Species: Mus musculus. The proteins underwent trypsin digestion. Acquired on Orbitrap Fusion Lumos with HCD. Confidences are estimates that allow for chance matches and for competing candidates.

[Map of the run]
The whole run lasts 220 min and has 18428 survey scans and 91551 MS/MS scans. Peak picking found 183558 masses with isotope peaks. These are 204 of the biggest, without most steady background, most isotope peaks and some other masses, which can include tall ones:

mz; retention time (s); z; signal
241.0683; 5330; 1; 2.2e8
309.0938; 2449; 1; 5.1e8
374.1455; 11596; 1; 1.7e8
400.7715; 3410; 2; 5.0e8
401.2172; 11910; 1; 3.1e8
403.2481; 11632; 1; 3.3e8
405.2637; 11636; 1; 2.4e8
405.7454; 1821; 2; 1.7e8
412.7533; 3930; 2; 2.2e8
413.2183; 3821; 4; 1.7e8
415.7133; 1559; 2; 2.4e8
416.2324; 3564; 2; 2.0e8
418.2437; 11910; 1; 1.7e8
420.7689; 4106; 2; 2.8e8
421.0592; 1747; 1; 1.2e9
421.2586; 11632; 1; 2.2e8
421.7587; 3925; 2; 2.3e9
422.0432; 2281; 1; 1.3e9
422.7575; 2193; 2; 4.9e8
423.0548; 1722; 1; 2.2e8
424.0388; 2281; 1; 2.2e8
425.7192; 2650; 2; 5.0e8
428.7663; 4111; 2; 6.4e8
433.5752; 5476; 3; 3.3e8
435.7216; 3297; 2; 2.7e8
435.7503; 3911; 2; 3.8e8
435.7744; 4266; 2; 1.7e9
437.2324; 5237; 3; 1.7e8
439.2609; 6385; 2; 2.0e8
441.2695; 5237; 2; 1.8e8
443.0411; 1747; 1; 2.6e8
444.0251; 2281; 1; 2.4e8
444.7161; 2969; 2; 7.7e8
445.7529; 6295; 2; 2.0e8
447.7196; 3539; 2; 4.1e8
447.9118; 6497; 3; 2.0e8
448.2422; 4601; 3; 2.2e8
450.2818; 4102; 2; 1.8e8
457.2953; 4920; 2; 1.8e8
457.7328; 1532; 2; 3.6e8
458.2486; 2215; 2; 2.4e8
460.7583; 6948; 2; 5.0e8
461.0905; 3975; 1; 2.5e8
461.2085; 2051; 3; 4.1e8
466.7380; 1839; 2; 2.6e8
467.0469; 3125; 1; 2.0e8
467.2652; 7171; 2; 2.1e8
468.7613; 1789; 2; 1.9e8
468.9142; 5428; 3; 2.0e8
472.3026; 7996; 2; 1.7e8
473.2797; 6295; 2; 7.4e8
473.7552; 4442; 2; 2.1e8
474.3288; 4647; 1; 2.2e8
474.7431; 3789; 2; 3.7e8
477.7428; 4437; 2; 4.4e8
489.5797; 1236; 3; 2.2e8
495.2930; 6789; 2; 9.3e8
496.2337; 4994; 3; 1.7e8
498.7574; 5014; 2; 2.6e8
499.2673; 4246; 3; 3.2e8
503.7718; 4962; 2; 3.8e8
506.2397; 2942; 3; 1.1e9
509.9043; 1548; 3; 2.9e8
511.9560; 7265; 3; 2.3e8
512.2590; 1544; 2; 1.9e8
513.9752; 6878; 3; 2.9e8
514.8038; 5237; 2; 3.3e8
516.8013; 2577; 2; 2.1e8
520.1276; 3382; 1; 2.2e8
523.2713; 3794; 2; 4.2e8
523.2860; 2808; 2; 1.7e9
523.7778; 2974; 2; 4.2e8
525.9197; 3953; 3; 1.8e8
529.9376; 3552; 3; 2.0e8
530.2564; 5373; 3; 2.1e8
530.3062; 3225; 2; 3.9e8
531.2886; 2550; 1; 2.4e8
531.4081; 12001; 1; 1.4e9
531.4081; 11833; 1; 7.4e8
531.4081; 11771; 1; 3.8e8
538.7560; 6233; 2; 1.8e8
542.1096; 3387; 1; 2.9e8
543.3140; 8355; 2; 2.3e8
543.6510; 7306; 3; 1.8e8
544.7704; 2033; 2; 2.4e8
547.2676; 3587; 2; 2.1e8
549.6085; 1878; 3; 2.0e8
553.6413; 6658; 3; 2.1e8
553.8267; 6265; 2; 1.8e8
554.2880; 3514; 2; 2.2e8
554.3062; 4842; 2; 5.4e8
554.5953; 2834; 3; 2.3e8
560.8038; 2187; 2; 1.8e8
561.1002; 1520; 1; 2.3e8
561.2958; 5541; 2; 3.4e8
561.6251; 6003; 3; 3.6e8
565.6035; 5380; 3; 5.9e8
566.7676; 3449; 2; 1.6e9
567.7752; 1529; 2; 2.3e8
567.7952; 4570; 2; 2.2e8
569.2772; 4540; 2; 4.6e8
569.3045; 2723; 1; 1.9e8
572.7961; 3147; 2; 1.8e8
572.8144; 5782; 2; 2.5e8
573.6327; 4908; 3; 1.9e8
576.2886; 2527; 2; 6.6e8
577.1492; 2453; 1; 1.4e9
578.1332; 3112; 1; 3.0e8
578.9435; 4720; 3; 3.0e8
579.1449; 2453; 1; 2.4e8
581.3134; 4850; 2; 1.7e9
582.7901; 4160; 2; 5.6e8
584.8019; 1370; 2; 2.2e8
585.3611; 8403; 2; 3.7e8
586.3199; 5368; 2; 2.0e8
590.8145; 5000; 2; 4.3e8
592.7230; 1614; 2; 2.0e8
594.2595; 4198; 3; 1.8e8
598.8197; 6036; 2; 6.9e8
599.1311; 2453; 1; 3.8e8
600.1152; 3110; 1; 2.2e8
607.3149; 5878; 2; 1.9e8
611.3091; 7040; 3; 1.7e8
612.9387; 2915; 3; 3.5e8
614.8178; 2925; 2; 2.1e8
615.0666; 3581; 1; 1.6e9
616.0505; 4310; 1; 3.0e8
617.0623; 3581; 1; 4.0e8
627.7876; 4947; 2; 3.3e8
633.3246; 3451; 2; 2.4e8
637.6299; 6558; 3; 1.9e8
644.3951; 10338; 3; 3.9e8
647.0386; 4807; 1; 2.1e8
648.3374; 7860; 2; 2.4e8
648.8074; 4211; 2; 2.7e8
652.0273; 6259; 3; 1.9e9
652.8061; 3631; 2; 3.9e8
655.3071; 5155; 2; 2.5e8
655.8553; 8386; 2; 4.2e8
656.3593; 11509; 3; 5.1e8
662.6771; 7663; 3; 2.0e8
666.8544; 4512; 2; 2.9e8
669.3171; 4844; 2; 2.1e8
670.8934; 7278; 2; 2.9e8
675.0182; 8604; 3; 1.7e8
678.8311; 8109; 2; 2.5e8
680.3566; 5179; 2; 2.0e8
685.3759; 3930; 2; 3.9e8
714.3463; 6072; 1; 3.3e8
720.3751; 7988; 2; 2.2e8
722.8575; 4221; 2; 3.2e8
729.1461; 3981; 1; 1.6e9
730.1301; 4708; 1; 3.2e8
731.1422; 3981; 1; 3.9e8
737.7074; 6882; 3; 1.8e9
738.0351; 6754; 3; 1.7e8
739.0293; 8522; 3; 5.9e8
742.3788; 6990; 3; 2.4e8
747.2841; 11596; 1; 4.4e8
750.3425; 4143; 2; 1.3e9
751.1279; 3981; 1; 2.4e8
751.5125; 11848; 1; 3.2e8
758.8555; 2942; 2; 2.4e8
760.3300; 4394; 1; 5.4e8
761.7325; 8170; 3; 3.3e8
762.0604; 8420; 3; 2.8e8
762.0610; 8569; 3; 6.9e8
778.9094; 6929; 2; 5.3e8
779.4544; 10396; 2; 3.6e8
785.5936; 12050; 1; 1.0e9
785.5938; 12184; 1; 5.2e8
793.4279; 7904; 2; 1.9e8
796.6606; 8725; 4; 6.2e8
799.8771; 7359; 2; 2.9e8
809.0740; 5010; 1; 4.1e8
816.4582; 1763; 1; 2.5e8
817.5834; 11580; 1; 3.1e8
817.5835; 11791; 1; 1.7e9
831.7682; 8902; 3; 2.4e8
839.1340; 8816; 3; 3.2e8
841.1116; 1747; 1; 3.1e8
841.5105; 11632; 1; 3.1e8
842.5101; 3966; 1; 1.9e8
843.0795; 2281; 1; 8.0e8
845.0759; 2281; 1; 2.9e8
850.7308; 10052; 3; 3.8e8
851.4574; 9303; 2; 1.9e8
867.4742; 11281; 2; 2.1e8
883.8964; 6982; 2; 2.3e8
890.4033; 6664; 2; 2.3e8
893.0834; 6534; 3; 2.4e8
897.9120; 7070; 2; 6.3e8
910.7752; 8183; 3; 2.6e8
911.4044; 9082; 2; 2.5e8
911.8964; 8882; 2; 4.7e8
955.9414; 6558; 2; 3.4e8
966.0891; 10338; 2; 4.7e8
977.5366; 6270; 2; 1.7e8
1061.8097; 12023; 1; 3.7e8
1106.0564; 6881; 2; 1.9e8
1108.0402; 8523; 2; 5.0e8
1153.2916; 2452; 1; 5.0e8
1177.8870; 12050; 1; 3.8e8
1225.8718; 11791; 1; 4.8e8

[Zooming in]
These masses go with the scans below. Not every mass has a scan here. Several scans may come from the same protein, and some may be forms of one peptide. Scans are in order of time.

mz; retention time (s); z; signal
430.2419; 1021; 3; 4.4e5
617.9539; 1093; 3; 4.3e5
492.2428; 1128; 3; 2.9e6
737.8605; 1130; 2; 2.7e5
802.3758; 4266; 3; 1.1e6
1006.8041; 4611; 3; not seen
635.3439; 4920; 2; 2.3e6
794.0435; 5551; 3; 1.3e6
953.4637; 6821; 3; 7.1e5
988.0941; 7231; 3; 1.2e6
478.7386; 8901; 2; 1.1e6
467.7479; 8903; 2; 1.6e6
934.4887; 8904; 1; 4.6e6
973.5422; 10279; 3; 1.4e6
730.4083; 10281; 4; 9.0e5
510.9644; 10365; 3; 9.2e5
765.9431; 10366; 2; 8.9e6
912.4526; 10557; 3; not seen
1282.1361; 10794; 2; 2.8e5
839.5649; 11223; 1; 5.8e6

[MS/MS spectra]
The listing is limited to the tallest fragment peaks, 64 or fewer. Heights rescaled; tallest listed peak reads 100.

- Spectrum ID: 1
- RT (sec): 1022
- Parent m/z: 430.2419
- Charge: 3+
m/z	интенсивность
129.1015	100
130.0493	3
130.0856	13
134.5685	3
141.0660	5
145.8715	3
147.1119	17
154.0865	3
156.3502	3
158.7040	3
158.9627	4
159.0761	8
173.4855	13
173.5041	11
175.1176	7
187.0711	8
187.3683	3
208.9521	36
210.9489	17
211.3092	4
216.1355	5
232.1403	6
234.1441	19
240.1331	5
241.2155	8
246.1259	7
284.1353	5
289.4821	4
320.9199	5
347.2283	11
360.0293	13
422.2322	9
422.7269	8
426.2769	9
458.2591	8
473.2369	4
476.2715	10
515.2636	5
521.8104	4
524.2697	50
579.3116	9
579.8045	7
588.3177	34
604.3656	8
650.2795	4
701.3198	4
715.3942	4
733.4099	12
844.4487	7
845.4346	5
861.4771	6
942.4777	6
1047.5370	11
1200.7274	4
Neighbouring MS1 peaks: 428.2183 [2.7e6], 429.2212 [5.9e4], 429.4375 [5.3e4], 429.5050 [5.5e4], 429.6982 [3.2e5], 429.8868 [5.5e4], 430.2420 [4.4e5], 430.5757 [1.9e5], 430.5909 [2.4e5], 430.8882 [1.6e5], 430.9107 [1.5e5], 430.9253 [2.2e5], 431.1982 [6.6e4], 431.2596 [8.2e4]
Likeliest peptide: IKGEQEKELSK (secure)
Matched peaks: y1-H2O+ (129.1015) | y1-NH3+ (130.0856) | y1+ (147.1119) | internal GE-CO (159.0761) | internal GE (187.0711) | y2-H2O+ (216.1355) | y2+ (234.1441) | y3+ (347.2283) | y7-H2O++ (422.2322) | y7-NH3++ (422.7269) | y4-H2O+ (458.2591) | y4+ (476.2715) | y9-H2O++ (515.2636) | y9++ (524.2697) | y10-H2O++ (579.3116) | y10-NH3++ (579.8045) | y10++ (588.3177) | y5+ (604.3656) | y6-H2O+ (715.3942) | y6+ (733.4099) | y7-NH3+ (844.4487) | y7+ (861.4771) | b8+ (942.4777) | y9+ (1047.5370)

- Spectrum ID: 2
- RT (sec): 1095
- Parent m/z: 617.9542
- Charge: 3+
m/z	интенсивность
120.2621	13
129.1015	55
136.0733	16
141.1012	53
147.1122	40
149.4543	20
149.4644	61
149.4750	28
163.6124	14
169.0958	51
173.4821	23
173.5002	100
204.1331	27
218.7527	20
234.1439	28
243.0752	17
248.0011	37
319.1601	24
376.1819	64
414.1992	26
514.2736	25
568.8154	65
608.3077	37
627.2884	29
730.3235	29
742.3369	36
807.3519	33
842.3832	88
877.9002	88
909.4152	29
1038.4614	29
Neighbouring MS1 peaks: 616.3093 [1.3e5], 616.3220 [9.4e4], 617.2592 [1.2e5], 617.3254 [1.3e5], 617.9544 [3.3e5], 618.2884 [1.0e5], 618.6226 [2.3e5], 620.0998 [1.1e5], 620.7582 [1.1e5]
Likeliest peptide: PAAETESKEESTEASASK (probable)
Matched peaks: y1-H2O+ (129.1015) | a2+ (141.1012) | y1+ (147.1122) | b2+ (169.0958) | y2+ (234.1439) | y12++ (627.2884) | y14++ (742.3369) | y16++ (842.3832) | y17++ (877.9002) | y9+ (909.4152) | y10+ (1038.4614)

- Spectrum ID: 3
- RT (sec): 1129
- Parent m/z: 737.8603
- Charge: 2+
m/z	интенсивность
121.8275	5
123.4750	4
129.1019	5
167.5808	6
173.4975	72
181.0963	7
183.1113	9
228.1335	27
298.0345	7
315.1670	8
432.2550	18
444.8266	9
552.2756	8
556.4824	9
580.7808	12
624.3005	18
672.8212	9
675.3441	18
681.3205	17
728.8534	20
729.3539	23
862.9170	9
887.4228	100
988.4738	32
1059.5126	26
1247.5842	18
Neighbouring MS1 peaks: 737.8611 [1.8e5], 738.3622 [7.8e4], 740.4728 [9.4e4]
Likeliest peptide: INSTATPDQDREK (secure)
Matched peaks: y1-H2O+ (129.1019) | b2+ (228.1335) | b3+ (315.1670) | y3+ (432.2550) | y10++ (580.7808) | y11++ (624.3005) | y5+ (675.3441) | y12++ (681.3205) | precursor-H2O++ (728.8534) | precursor-NH3++ (729.3539) | y7+ (887.4228) | y8+ (988.4738) | y9+ (1059.5126) | y11+ (1247.5842)

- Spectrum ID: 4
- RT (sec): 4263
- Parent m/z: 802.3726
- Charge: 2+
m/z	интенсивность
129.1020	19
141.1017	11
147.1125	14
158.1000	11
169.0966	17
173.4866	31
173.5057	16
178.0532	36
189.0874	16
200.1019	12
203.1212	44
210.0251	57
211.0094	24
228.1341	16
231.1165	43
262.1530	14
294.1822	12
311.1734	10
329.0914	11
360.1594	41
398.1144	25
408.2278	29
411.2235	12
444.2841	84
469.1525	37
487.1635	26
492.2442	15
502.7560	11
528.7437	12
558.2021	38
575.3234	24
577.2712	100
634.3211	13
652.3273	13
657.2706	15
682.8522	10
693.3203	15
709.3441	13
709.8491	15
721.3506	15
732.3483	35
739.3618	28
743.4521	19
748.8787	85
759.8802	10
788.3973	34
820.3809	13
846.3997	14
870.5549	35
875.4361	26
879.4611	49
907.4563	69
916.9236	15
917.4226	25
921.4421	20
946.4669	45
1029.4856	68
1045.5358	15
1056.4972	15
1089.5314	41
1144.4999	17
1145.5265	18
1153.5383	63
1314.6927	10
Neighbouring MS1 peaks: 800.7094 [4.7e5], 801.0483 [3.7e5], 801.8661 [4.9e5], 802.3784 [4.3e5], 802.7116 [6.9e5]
Likeliest peptide: MVEVDPEAPTEEEK picked at isotope +1 (favoured)
Matched peaks: y1-H2O+ (129.1020) | y1+ (147.1125) | a2+ (203.1212) | b2+ (231.1165) | b3+ (360.1594) | y6+ (732.3483) | y9+ (1029.4856) | y10+ (1144.4999)

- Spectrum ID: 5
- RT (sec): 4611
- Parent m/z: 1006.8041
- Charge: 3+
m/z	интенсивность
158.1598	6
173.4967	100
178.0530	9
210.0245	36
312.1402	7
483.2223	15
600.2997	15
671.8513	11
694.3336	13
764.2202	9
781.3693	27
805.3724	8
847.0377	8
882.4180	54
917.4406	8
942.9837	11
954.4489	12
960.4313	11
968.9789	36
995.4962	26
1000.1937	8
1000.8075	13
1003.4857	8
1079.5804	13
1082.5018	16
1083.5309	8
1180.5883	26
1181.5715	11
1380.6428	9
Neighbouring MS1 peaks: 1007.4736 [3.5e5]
Likeliest peptide: VEDKQPEQQPAVC[+57.0215]EAEGQLTSTSETTR (probable)
Matched peaks: b5+ (600.2997) | y6+ (694.3336) | y7+ (781.3693) | y8+ (882.4180) | b8+ (954.4489) | y18-NH3++ (960.4313) | y9+ (995.4962) | precursor-H2O+++ (1000.8075) | b9+ (1082.5018) | y11+ (1180.5883) | y13+ (1380.6428)

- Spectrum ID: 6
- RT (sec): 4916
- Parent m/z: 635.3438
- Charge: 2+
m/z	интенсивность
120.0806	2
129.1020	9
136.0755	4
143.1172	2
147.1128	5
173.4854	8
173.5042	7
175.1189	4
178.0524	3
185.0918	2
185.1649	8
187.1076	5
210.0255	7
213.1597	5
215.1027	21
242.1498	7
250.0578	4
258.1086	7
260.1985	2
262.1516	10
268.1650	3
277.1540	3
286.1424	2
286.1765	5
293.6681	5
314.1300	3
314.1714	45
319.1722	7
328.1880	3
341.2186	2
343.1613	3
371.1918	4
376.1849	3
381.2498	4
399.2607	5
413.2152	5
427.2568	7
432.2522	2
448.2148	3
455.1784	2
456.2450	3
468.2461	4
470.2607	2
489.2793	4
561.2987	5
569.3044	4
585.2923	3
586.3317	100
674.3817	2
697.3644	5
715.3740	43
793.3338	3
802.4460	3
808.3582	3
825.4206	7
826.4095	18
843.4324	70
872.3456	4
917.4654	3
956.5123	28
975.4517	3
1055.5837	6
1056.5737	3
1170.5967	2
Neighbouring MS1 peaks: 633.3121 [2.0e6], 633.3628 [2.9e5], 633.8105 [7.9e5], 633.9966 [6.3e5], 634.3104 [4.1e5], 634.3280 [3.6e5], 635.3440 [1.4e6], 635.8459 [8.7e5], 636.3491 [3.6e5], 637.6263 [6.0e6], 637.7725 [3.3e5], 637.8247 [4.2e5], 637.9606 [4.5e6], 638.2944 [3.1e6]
Likeliest peptide: VDVIQEPGLSGR (secure)
Matched peaks: y1+ (175.1189) | internal VI-CO (185.1649) | a2+ (187.1076) | internal VI (213.1597) | b2+ (215.1027) | internal IQ (242.1498) | internal QE (258.1086) | internal PGL (268.1650) | a3+ (286.1765) | y6++ (293.6681) | b3+ (314.1714) | y3+ (319.1722) | internal DVI (328.1880) | internal VIQ (341.2186) | internal IQE (371.1918) | a4+ (399.2607) | y8-H2O++ (413.2152) | b4+ (427.2568) | y4+ (432.2522) | internal DVIQ (456.2450) | internal IQEP (468.2461) | internal VIQE (470.2607) | y5+ (489.2793) | y6-NH3+ (569.3044) | y6+ (586.3317) | y7-H2O+ (697.3644) | y7+ (715.3740) | y8-H2O+ (825.4206) | y8-NH3+ (826.4095) | y8+ (843.4324) | y9+ (956.5123) | y10+ (1055.5837)

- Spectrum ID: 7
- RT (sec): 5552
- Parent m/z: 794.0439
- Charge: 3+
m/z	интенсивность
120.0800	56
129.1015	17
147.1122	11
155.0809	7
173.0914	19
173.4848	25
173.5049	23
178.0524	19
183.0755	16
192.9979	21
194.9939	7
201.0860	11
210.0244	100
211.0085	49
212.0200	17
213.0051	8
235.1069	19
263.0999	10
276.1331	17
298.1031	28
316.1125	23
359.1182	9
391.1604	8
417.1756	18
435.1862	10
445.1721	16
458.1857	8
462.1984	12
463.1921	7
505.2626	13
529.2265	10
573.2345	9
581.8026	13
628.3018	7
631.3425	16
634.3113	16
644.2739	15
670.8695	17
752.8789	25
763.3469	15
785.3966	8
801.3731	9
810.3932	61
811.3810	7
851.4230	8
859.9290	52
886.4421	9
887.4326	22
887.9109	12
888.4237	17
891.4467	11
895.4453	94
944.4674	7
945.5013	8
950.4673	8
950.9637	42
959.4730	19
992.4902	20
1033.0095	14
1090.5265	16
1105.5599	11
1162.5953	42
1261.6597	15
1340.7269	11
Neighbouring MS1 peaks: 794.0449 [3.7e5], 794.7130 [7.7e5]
Likeliest peptide: EADFQAVDNEVGLTKEETQEK (secure)
Matched peaks: immonium F (120.0800) | y1-H2O+ (129.1015) | y1+ (147.1122) | a2+ (173.0914) | b2-H2O+ (183.0755) | b2+ (201.0860) | internal FQ (276.1331) | b3-H2O+ (298.1031) | b3+ (316.1125) | internal DNE (359.1182) | internal DFQ (391.1604) | b4-H2O+ (445.1721) | internal VDNE (458.1857) | internal ADFQ (462.1984) | y4+ (505.2626) | b5-H2O+ (573.2345) | y10++ (581.8026) | y11++ (631.3425) | y5+ (634.3113) | b6-H2O+ (644.2739) | y13++ (752.8789) | y6+ (763.3469) | y14++ (810.3932) | y15-NH3++ (851.4230) | y15++ (859.9290) | y16-H2O++ (886.4421) | y7+ (891.4467) | y16++ (895.4453) | y17-H2O++ (950.4673) | y17-NH3++ (950.9637) | y17++ (959.4730) | y8+ (992.4902) | y18++ (1033.0095) | y19++ (1090.5265) | y9+ (1105.5599) | y10+ (1162.5953) | y11+ (1261.6597)

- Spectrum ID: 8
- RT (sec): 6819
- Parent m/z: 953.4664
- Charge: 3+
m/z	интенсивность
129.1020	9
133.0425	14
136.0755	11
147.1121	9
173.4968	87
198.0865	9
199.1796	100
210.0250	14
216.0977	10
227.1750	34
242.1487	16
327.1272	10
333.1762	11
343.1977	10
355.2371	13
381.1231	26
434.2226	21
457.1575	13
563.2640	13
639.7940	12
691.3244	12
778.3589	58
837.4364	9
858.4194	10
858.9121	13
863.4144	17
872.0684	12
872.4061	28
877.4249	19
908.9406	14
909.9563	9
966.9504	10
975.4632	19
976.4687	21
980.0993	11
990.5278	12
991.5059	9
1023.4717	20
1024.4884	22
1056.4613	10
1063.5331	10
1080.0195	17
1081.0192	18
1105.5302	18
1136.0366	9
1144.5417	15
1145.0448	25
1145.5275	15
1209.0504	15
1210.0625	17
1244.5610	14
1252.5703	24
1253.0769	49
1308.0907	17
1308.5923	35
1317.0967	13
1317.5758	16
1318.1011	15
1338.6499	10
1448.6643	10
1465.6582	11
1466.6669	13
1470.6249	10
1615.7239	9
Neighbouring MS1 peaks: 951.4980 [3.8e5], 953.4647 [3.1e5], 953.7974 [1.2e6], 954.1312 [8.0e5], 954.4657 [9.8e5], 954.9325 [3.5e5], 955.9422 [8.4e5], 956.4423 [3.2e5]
Likeliest peptide: LIQSEEINDTHIQTMDLVSQETGEK (secure)
Matched peaks: y1-H2O+ (129.1020) | y1+ (147.1121) | internal QS-H2O (198.0865) | a2+ (199.1796) | internal QS (216.0977) | b2+ (227.1750) | internal IQ (242.1487) | y3+ (333.1762) | internal IQT (343.1977) | b3+ (355.2371) | y4+ (434.2226) | y5+ (563.2640) | y6+ (691.3244) | y7+ (778.3589) | y15++ (858.4194) | y8+ (877.4249) | y16++ (908.9406) | y9+ (990.5278) | y18++ (1023.4717) | b9-H2O+ (1024.4884) | y19++ (1080.0195) | y10+ (1105.5302) | y20-NH3++ (1136.0366) | y20++ (1144.5417) | y20++ isotope (1145.0448) | y21++ (1209.0504) | y22++ (1252.5703) | y22++ isotope (1253.0769) | y23-NH3++ (1308.0907) | y23-NH3++ isotope (1308.5923) | y13-NH3+ (1448.6643) | y13+ (1465.6582) | y13+ isotope (1466.6669)

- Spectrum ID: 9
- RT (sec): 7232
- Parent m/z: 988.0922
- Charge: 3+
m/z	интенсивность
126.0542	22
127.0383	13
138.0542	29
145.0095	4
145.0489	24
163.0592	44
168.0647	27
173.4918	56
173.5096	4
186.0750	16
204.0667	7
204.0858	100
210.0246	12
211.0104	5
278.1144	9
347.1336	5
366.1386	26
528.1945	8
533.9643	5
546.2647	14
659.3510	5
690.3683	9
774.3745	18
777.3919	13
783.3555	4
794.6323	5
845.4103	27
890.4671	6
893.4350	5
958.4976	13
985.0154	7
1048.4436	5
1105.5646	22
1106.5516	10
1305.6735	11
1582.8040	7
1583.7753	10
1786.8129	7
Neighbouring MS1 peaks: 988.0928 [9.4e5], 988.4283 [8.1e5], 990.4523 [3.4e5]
Likeliest peptide: none found

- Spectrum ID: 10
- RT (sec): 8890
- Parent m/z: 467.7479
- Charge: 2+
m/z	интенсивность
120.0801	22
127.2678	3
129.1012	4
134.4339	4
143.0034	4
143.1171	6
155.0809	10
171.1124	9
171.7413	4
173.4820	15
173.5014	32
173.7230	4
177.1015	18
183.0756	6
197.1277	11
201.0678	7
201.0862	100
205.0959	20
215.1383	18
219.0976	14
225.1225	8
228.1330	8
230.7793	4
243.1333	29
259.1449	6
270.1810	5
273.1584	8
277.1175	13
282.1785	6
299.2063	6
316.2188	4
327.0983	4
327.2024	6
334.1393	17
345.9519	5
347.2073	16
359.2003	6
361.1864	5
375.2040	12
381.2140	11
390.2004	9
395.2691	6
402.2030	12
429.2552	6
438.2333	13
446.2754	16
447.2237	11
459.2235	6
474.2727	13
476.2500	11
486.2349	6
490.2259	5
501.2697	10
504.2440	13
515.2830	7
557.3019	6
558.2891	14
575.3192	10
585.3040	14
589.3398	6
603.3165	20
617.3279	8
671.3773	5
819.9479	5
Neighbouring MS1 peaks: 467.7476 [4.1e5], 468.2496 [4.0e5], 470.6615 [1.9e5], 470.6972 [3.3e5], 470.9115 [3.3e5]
Likeliest peptide: VGLGFELEA (secure)
Matched peaks: immonium F (120.0801) | a2+ (129.1012) | y2-H2O+ (201.0862) | y2+ (219.0976) | internal GLG (228.1330) | b3+ (270.1810) | a4+ (299.2063) | b4+ (327.2024) | internal GFE (334.1393) | internal GLGF (375.2040) | internal FEL (390.2004) | a5+ (446.2754) | internal LGFE (447.2237) | b5+ (474.2727) | a6+ (575.3192) | b6-H2O+ (585.3040) | b6+ (603.3165)

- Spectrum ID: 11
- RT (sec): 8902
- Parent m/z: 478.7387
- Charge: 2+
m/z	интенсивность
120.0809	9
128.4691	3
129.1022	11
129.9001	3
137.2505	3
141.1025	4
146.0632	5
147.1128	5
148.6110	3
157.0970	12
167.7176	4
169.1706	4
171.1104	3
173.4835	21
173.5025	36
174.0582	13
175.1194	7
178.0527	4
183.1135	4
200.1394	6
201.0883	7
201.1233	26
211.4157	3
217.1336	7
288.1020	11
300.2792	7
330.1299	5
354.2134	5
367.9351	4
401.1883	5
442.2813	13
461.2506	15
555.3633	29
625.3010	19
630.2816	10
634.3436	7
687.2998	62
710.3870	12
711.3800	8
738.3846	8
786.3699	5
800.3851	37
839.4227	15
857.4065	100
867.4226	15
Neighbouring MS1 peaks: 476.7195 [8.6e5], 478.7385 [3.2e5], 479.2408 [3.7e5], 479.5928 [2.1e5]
Likeliest peptide: VGLGFELEA + a sodium ion in place of a proton (+21.982 Da) (site open) (probable)
Matched peaks: immonium F (120.0809) | a2+ (129.1022) | b2+ (157.0970) | y2-H2O+ (201.0883) | b6+ (625.3010) | y5+ (630.2816) | y6+ (687.2998) | a7+ (710.3870) | b7+ (738.3846) | y7+ (800.3851) | y8+ (857.4065) | b8+ (867.4226)

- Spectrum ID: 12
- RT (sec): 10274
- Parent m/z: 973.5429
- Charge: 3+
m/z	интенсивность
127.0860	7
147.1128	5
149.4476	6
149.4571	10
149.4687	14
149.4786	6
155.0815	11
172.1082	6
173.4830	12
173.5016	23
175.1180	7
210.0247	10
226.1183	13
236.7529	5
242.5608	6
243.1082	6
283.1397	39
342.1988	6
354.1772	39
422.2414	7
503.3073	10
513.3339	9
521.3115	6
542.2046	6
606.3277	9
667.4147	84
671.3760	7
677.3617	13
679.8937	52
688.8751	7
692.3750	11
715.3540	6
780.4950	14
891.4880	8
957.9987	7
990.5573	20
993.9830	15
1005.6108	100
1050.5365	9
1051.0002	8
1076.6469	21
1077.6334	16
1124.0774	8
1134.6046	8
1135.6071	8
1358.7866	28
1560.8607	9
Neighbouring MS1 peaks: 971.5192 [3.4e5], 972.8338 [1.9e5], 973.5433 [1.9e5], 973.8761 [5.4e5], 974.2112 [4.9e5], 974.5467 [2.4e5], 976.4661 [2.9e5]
Likeliest peptide: GPPPSGIATLVSGIAGGGAPGQAPGALPGPGLVK (probable)
Matched peaks: a2+ (127.0860) | y1+ (147.1128) | b2+ (155.0815) | internal GAP (226.1183) | internal AGGG (243.1082) | internal PGQ (283.1397) | internal APGQ (354.1772) | internal PGPGL (422.2414) | y11++ (503.3073) | y5+ (513.3339) | internal PGPGLV (521.3115) | b7+ (606.3277) | y7+ (667.4147) | y15-NH3++ (671.3760) | b8+ (677.3617) | y15++ (679.8937) | y8+ (780.4950) | b10+ (891.4880) | b11+ (990.5573) | y11+ (1005.6108) | y12+ (1076.6469) | b13+ (1134.6046) | b13+ isotope (1135.6071) | y15+ (1358.7866) | b19+ (1560.8607)

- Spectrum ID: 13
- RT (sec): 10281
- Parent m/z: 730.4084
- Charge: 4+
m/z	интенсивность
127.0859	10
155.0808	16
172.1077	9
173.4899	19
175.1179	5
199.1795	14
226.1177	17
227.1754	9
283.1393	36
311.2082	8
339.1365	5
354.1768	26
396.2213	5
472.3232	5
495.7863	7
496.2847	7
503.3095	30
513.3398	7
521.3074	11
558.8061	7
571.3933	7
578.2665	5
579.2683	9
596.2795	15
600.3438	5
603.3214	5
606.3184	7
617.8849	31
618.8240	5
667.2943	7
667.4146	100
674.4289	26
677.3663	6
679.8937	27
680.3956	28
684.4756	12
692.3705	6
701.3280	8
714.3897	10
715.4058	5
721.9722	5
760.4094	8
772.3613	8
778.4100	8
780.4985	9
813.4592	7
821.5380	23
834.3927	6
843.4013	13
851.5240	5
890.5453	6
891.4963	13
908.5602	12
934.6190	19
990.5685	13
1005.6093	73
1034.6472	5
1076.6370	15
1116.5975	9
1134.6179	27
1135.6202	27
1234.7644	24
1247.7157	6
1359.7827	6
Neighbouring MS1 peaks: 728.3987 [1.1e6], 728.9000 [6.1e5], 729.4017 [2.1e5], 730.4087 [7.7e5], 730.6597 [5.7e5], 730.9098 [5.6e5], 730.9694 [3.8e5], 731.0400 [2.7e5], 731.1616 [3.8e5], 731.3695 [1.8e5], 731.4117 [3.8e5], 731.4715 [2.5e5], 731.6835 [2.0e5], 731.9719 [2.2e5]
The same neutral mass as scan 12, at another charge and at about the same time. Recurring here: that scan's b13+, y5+, y7+, y8+, y11+, y11++, y12+ and y15++.
Likeliest peptide: GPPPSGIATLVSGIAGGGAPGQAPGALPGPGLVK (secure)
Matched peaks: a2+ (127.0859) | b2+ (155.0808) | internal GAP (226.1177) | internal PGQ (283.1393) | internal APGQ (354.1768) | y11++ (503.3095) | y5+ (513.3398) | internal PGPGLV (521.3074) | b7+ (606.3184) | y7+ (667.4146) | b8+ (677.3663) | y15++ (679.8937) | y15++ isotope (680.3956) | y16++ (715.4058) | b9-H2O+ (760.4094) | b9+ (778.4100) | y8+ (780.4985) | y9+ (851.5240) | b10+ (891.4963) | y10+ (908.5602) | b11+ (990.5685) | y11+ (1005.6093) | y12+ (1076.6370) | b13-H2O+ (1116.5975) | b13+ (1134.6179) | b13+ isotope (1135.6202) | b14+ (1247.7157)
Probably mixed in: ILGGSVLHLVLALR (2+), giving y1+ (175.1179) | b2+ (227.1754) | y4+ (472.3232) | y5+ (571.3933) | y6+ (684.4756) | y7+ (821.5380) | b9+ (890.5453) | y8+ (934.6190) | y12+ (1234.7644)

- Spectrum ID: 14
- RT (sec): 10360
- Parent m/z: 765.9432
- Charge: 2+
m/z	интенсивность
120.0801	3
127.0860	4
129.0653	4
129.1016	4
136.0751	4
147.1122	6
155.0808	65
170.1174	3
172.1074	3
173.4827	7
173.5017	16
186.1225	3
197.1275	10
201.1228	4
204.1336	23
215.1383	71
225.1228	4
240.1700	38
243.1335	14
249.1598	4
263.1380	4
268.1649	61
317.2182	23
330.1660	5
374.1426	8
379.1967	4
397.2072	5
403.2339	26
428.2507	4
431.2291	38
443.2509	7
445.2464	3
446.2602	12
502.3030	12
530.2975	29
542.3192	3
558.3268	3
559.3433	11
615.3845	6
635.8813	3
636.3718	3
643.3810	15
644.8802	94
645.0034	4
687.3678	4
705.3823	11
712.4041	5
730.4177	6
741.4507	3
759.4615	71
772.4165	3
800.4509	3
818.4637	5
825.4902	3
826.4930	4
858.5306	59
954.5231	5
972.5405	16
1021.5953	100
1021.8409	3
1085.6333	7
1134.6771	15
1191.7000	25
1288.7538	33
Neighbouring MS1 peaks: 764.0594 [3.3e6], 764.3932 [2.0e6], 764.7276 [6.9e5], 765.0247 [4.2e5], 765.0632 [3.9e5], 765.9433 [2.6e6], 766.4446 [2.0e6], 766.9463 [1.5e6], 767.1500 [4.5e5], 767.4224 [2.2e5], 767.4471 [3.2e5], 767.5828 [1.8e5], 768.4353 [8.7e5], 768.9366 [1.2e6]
Likeliest peptide: EIPGIYVLSLEIGK (secure)
Matched peaks: internal PG-CO (127.0860) | y1-H2O+ (129.1016) | immonium Y (136.0751) | y1+ (147.1122) | internal PG (155.0808) | y2-H2O+ (186.1225) | internal LS (201.1228) | y2+ (204.1336) | a2+ (215.1383) | b2-H2O+ (225.1228) | b2+ (243.1335) | internal YV (263.1380) | internal IPG (268.1649) | y3+ (317.2182) | internal SLE (330.1660) | b4-H2O+ (379.1967) | b4+ (397.2072) | y4-H2O+ (428.2507) | internal PGIY (431.2291) | internal LSLE (443.2509) | y4+ (446.2602) | internal PGIYV (530.2975) | y5-NH3+ (542.3192) | y5+ (559.3433) | y12-H2O++ (635.8813) | y12-NH3++ (636.3718) | internal PGIYVL (643.3810) | y12++ (644.8802) | y7-H2O+ (741.4507) | y7+ (759.4615) | b7+ (772.4165) | y8+ (858.5306) | b9-H2O+ (954.5231) | b9+ (972.5405) | y9+ (1021.5953) | b10+ (1085.6333) | y10+ (1134.6771) | y11+ (1191.7000) | y12+ (1288.7538)

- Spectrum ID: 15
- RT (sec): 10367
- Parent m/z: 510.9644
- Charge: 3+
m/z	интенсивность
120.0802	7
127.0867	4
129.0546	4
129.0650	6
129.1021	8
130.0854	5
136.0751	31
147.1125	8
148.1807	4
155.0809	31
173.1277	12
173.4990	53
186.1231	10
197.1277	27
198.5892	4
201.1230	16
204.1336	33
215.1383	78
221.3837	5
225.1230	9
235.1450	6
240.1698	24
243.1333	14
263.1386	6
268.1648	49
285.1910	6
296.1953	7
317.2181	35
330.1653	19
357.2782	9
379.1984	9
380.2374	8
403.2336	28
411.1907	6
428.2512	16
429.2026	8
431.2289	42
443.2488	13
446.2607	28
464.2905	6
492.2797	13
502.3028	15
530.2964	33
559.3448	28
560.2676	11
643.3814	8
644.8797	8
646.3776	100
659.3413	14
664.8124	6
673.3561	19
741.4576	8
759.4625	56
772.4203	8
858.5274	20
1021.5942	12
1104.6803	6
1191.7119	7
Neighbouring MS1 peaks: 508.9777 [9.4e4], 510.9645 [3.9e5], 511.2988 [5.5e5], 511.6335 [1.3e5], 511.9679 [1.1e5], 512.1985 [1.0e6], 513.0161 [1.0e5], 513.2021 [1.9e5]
Same neutral mass as scan 14, in a different charge state and at about the same time. Shared peaks include scan 14's y3+, y4+, y5+, y7+, y8+, y9+, y11+ and y12++.
Likeliest peptide: EIPGIYVLSLEIGK (secure)
Matched peaks: internal PG-CO (127.0867) | y1-H2O+ (129.1021) | y1-NH3+ (130.0854) | immonium Y (136.0751) | y1+ (147.1125) | internal PG (155.0809) | internal LS-CO (173.1277) | y2-H2O+ (186.1231) | internal LS (201.1230) | y2+ (204.1336) | a2+ (215.1383) | b2-H2O+ (225.1230) | internal YV-CO (235.1450) | b2+ (243.1333) | internal YV (263.1386) | internal IPG (268.1648) | y3+ (317.2181) | internal SLE (330.1653) | b4-H2O+ (379.1984) | y7++ (380.2374) | y4-H2O+ (428.2512) | internal PGIY (431.2289) | internal LSLE (443.2488) | y4+ (446.2607) | b5-H2O+ (492.2797) | internal PGIYV (530.2964) | y5+ (559.3448) | internal PGIYVL (643.3814) | y12++ (644.8797) | y6+ (646.3776) | b6+ (673.3561) | y7-H2O+ (741.4576) | y7+ (759.4625) | b7+ (772.4203) | y8+ (858.5274) | y9+ (1021.5942) | y11+ (1191.7119)

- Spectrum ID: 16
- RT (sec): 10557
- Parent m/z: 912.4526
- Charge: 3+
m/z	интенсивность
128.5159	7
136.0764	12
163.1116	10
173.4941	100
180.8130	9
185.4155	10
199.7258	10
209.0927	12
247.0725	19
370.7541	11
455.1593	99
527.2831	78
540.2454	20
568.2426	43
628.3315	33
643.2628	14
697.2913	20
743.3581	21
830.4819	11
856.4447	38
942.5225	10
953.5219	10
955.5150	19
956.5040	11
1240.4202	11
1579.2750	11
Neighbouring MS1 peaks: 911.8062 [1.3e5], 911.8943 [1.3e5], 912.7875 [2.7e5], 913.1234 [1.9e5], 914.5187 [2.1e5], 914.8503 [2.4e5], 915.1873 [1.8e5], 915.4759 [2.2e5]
Likeliest peptide: [-17.0265]-QPMDLENPVSSVASQTLVLDTPPDAK (probable)
Matched peaks: b2+ (209.0927) | b4+ (455.1593) | y5+ (527.2831) | b5+ (568.2426) | y6+ (628.3315) | b6+ (697.2913) | y7+ (743.3581) | y8+ (856.4447) | y9+ (955.5150)

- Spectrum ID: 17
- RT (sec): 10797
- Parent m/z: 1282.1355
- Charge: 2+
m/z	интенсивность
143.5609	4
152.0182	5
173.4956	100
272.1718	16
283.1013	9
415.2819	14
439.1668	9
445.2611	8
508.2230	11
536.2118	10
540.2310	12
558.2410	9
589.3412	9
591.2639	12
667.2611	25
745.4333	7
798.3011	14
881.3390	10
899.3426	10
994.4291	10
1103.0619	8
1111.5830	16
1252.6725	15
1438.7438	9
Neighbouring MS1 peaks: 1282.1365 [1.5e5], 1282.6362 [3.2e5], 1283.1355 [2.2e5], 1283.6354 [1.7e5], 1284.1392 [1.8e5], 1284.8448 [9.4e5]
Likeliest peptide: C[+39.9949]PTPPMMTLISVGGQHQGVFGLPR (uncertain)
Matched peaks: y2+ (272.1718) | b4+ (439.1668) | a5+ (508.2230) | b5+ (536.2118) | internal PPMMT (558.2410) | y5+ (589.3412) | b6+ (667.2611) | y7+ (745.4333) | b7+ (798.3011) | b8-H2O+ (881.3390) | b8+ (899.3426) | b9-H2O+ (994.4291) | y21-NH3++ (1103.0619) | y21++ (1111.5830) | y12+ (1252.6725) | y14+ (1438.7438)

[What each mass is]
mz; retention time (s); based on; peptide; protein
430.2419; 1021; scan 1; IKGEQEKELSK; Slk
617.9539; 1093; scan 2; PAAETESKEESTEASASK; Hm13
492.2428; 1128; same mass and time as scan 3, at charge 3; INSTATPDQDREK; Slk
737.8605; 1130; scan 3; INSTATPDQDREK; Slk
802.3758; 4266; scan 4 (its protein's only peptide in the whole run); MVEVDPEAPTEEEK picked at isotope +1 (uncertain); Itpkb, if the peptide is right (rests on one peptide)
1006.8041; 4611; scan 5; VEDKQPEQQPAVC[+57.0215]EAEGQLTSTSETTR; Slk
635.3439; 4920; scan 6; VDVIQEPGLSGR; Tmx4
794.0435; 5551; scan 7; EADFQAVDNEVGLTKEETQEK; Slk
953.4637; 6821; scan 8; LIQSEEINDTHIQTMDLVSQETGEK; Slk
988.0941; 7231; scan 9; unlabelled; -
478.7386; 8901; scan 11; VGLGFELEA with a sodium ion in place of a proton (+21.982 Da); the site is not settled; Vdac3
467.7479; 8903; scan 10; VGLGFELEA; Vdac3
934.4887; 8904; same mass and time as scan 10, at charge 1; VGLGFELEA; Vdac3
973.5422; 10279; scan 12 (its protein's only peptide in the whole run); GPPPSGIATLVSGIAGGGAPGQAPGALPGPGLVK; Dctn1 (rests on one peptide)
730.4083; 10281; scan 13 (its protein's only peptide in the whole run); GPPPSGIATLVSGIAGGGAPGQAPGALPGPGLVK; Dctn1 (rests on one peptide)
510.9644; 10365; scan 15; EIPGIYVLSLEIGK; Ppt1
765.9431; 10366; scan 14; EIPGIYVLSLEIGK; Ppt1
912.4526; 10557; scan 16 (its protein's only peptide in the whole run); [-17.0265]-QPMDLENPVSSVASQTLVLDTPPDAK; Rgs14 (rests on one peptide)
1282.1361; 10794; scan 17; C[+39.9949]PTPPMMTLISVGGQHQGVFGLPR (only a guess); Ppt1, if the peptide is right
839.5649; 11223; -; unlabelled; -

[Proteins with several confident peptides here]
- Scans 1, 3, 5, 7 and 8: 5 peptides of STE20-like serine/threonine-protein kinase (Slk, O54988). These scans cover residues 481-526, 602-628, 905-915 and 1090-1102 of its 1233 residues.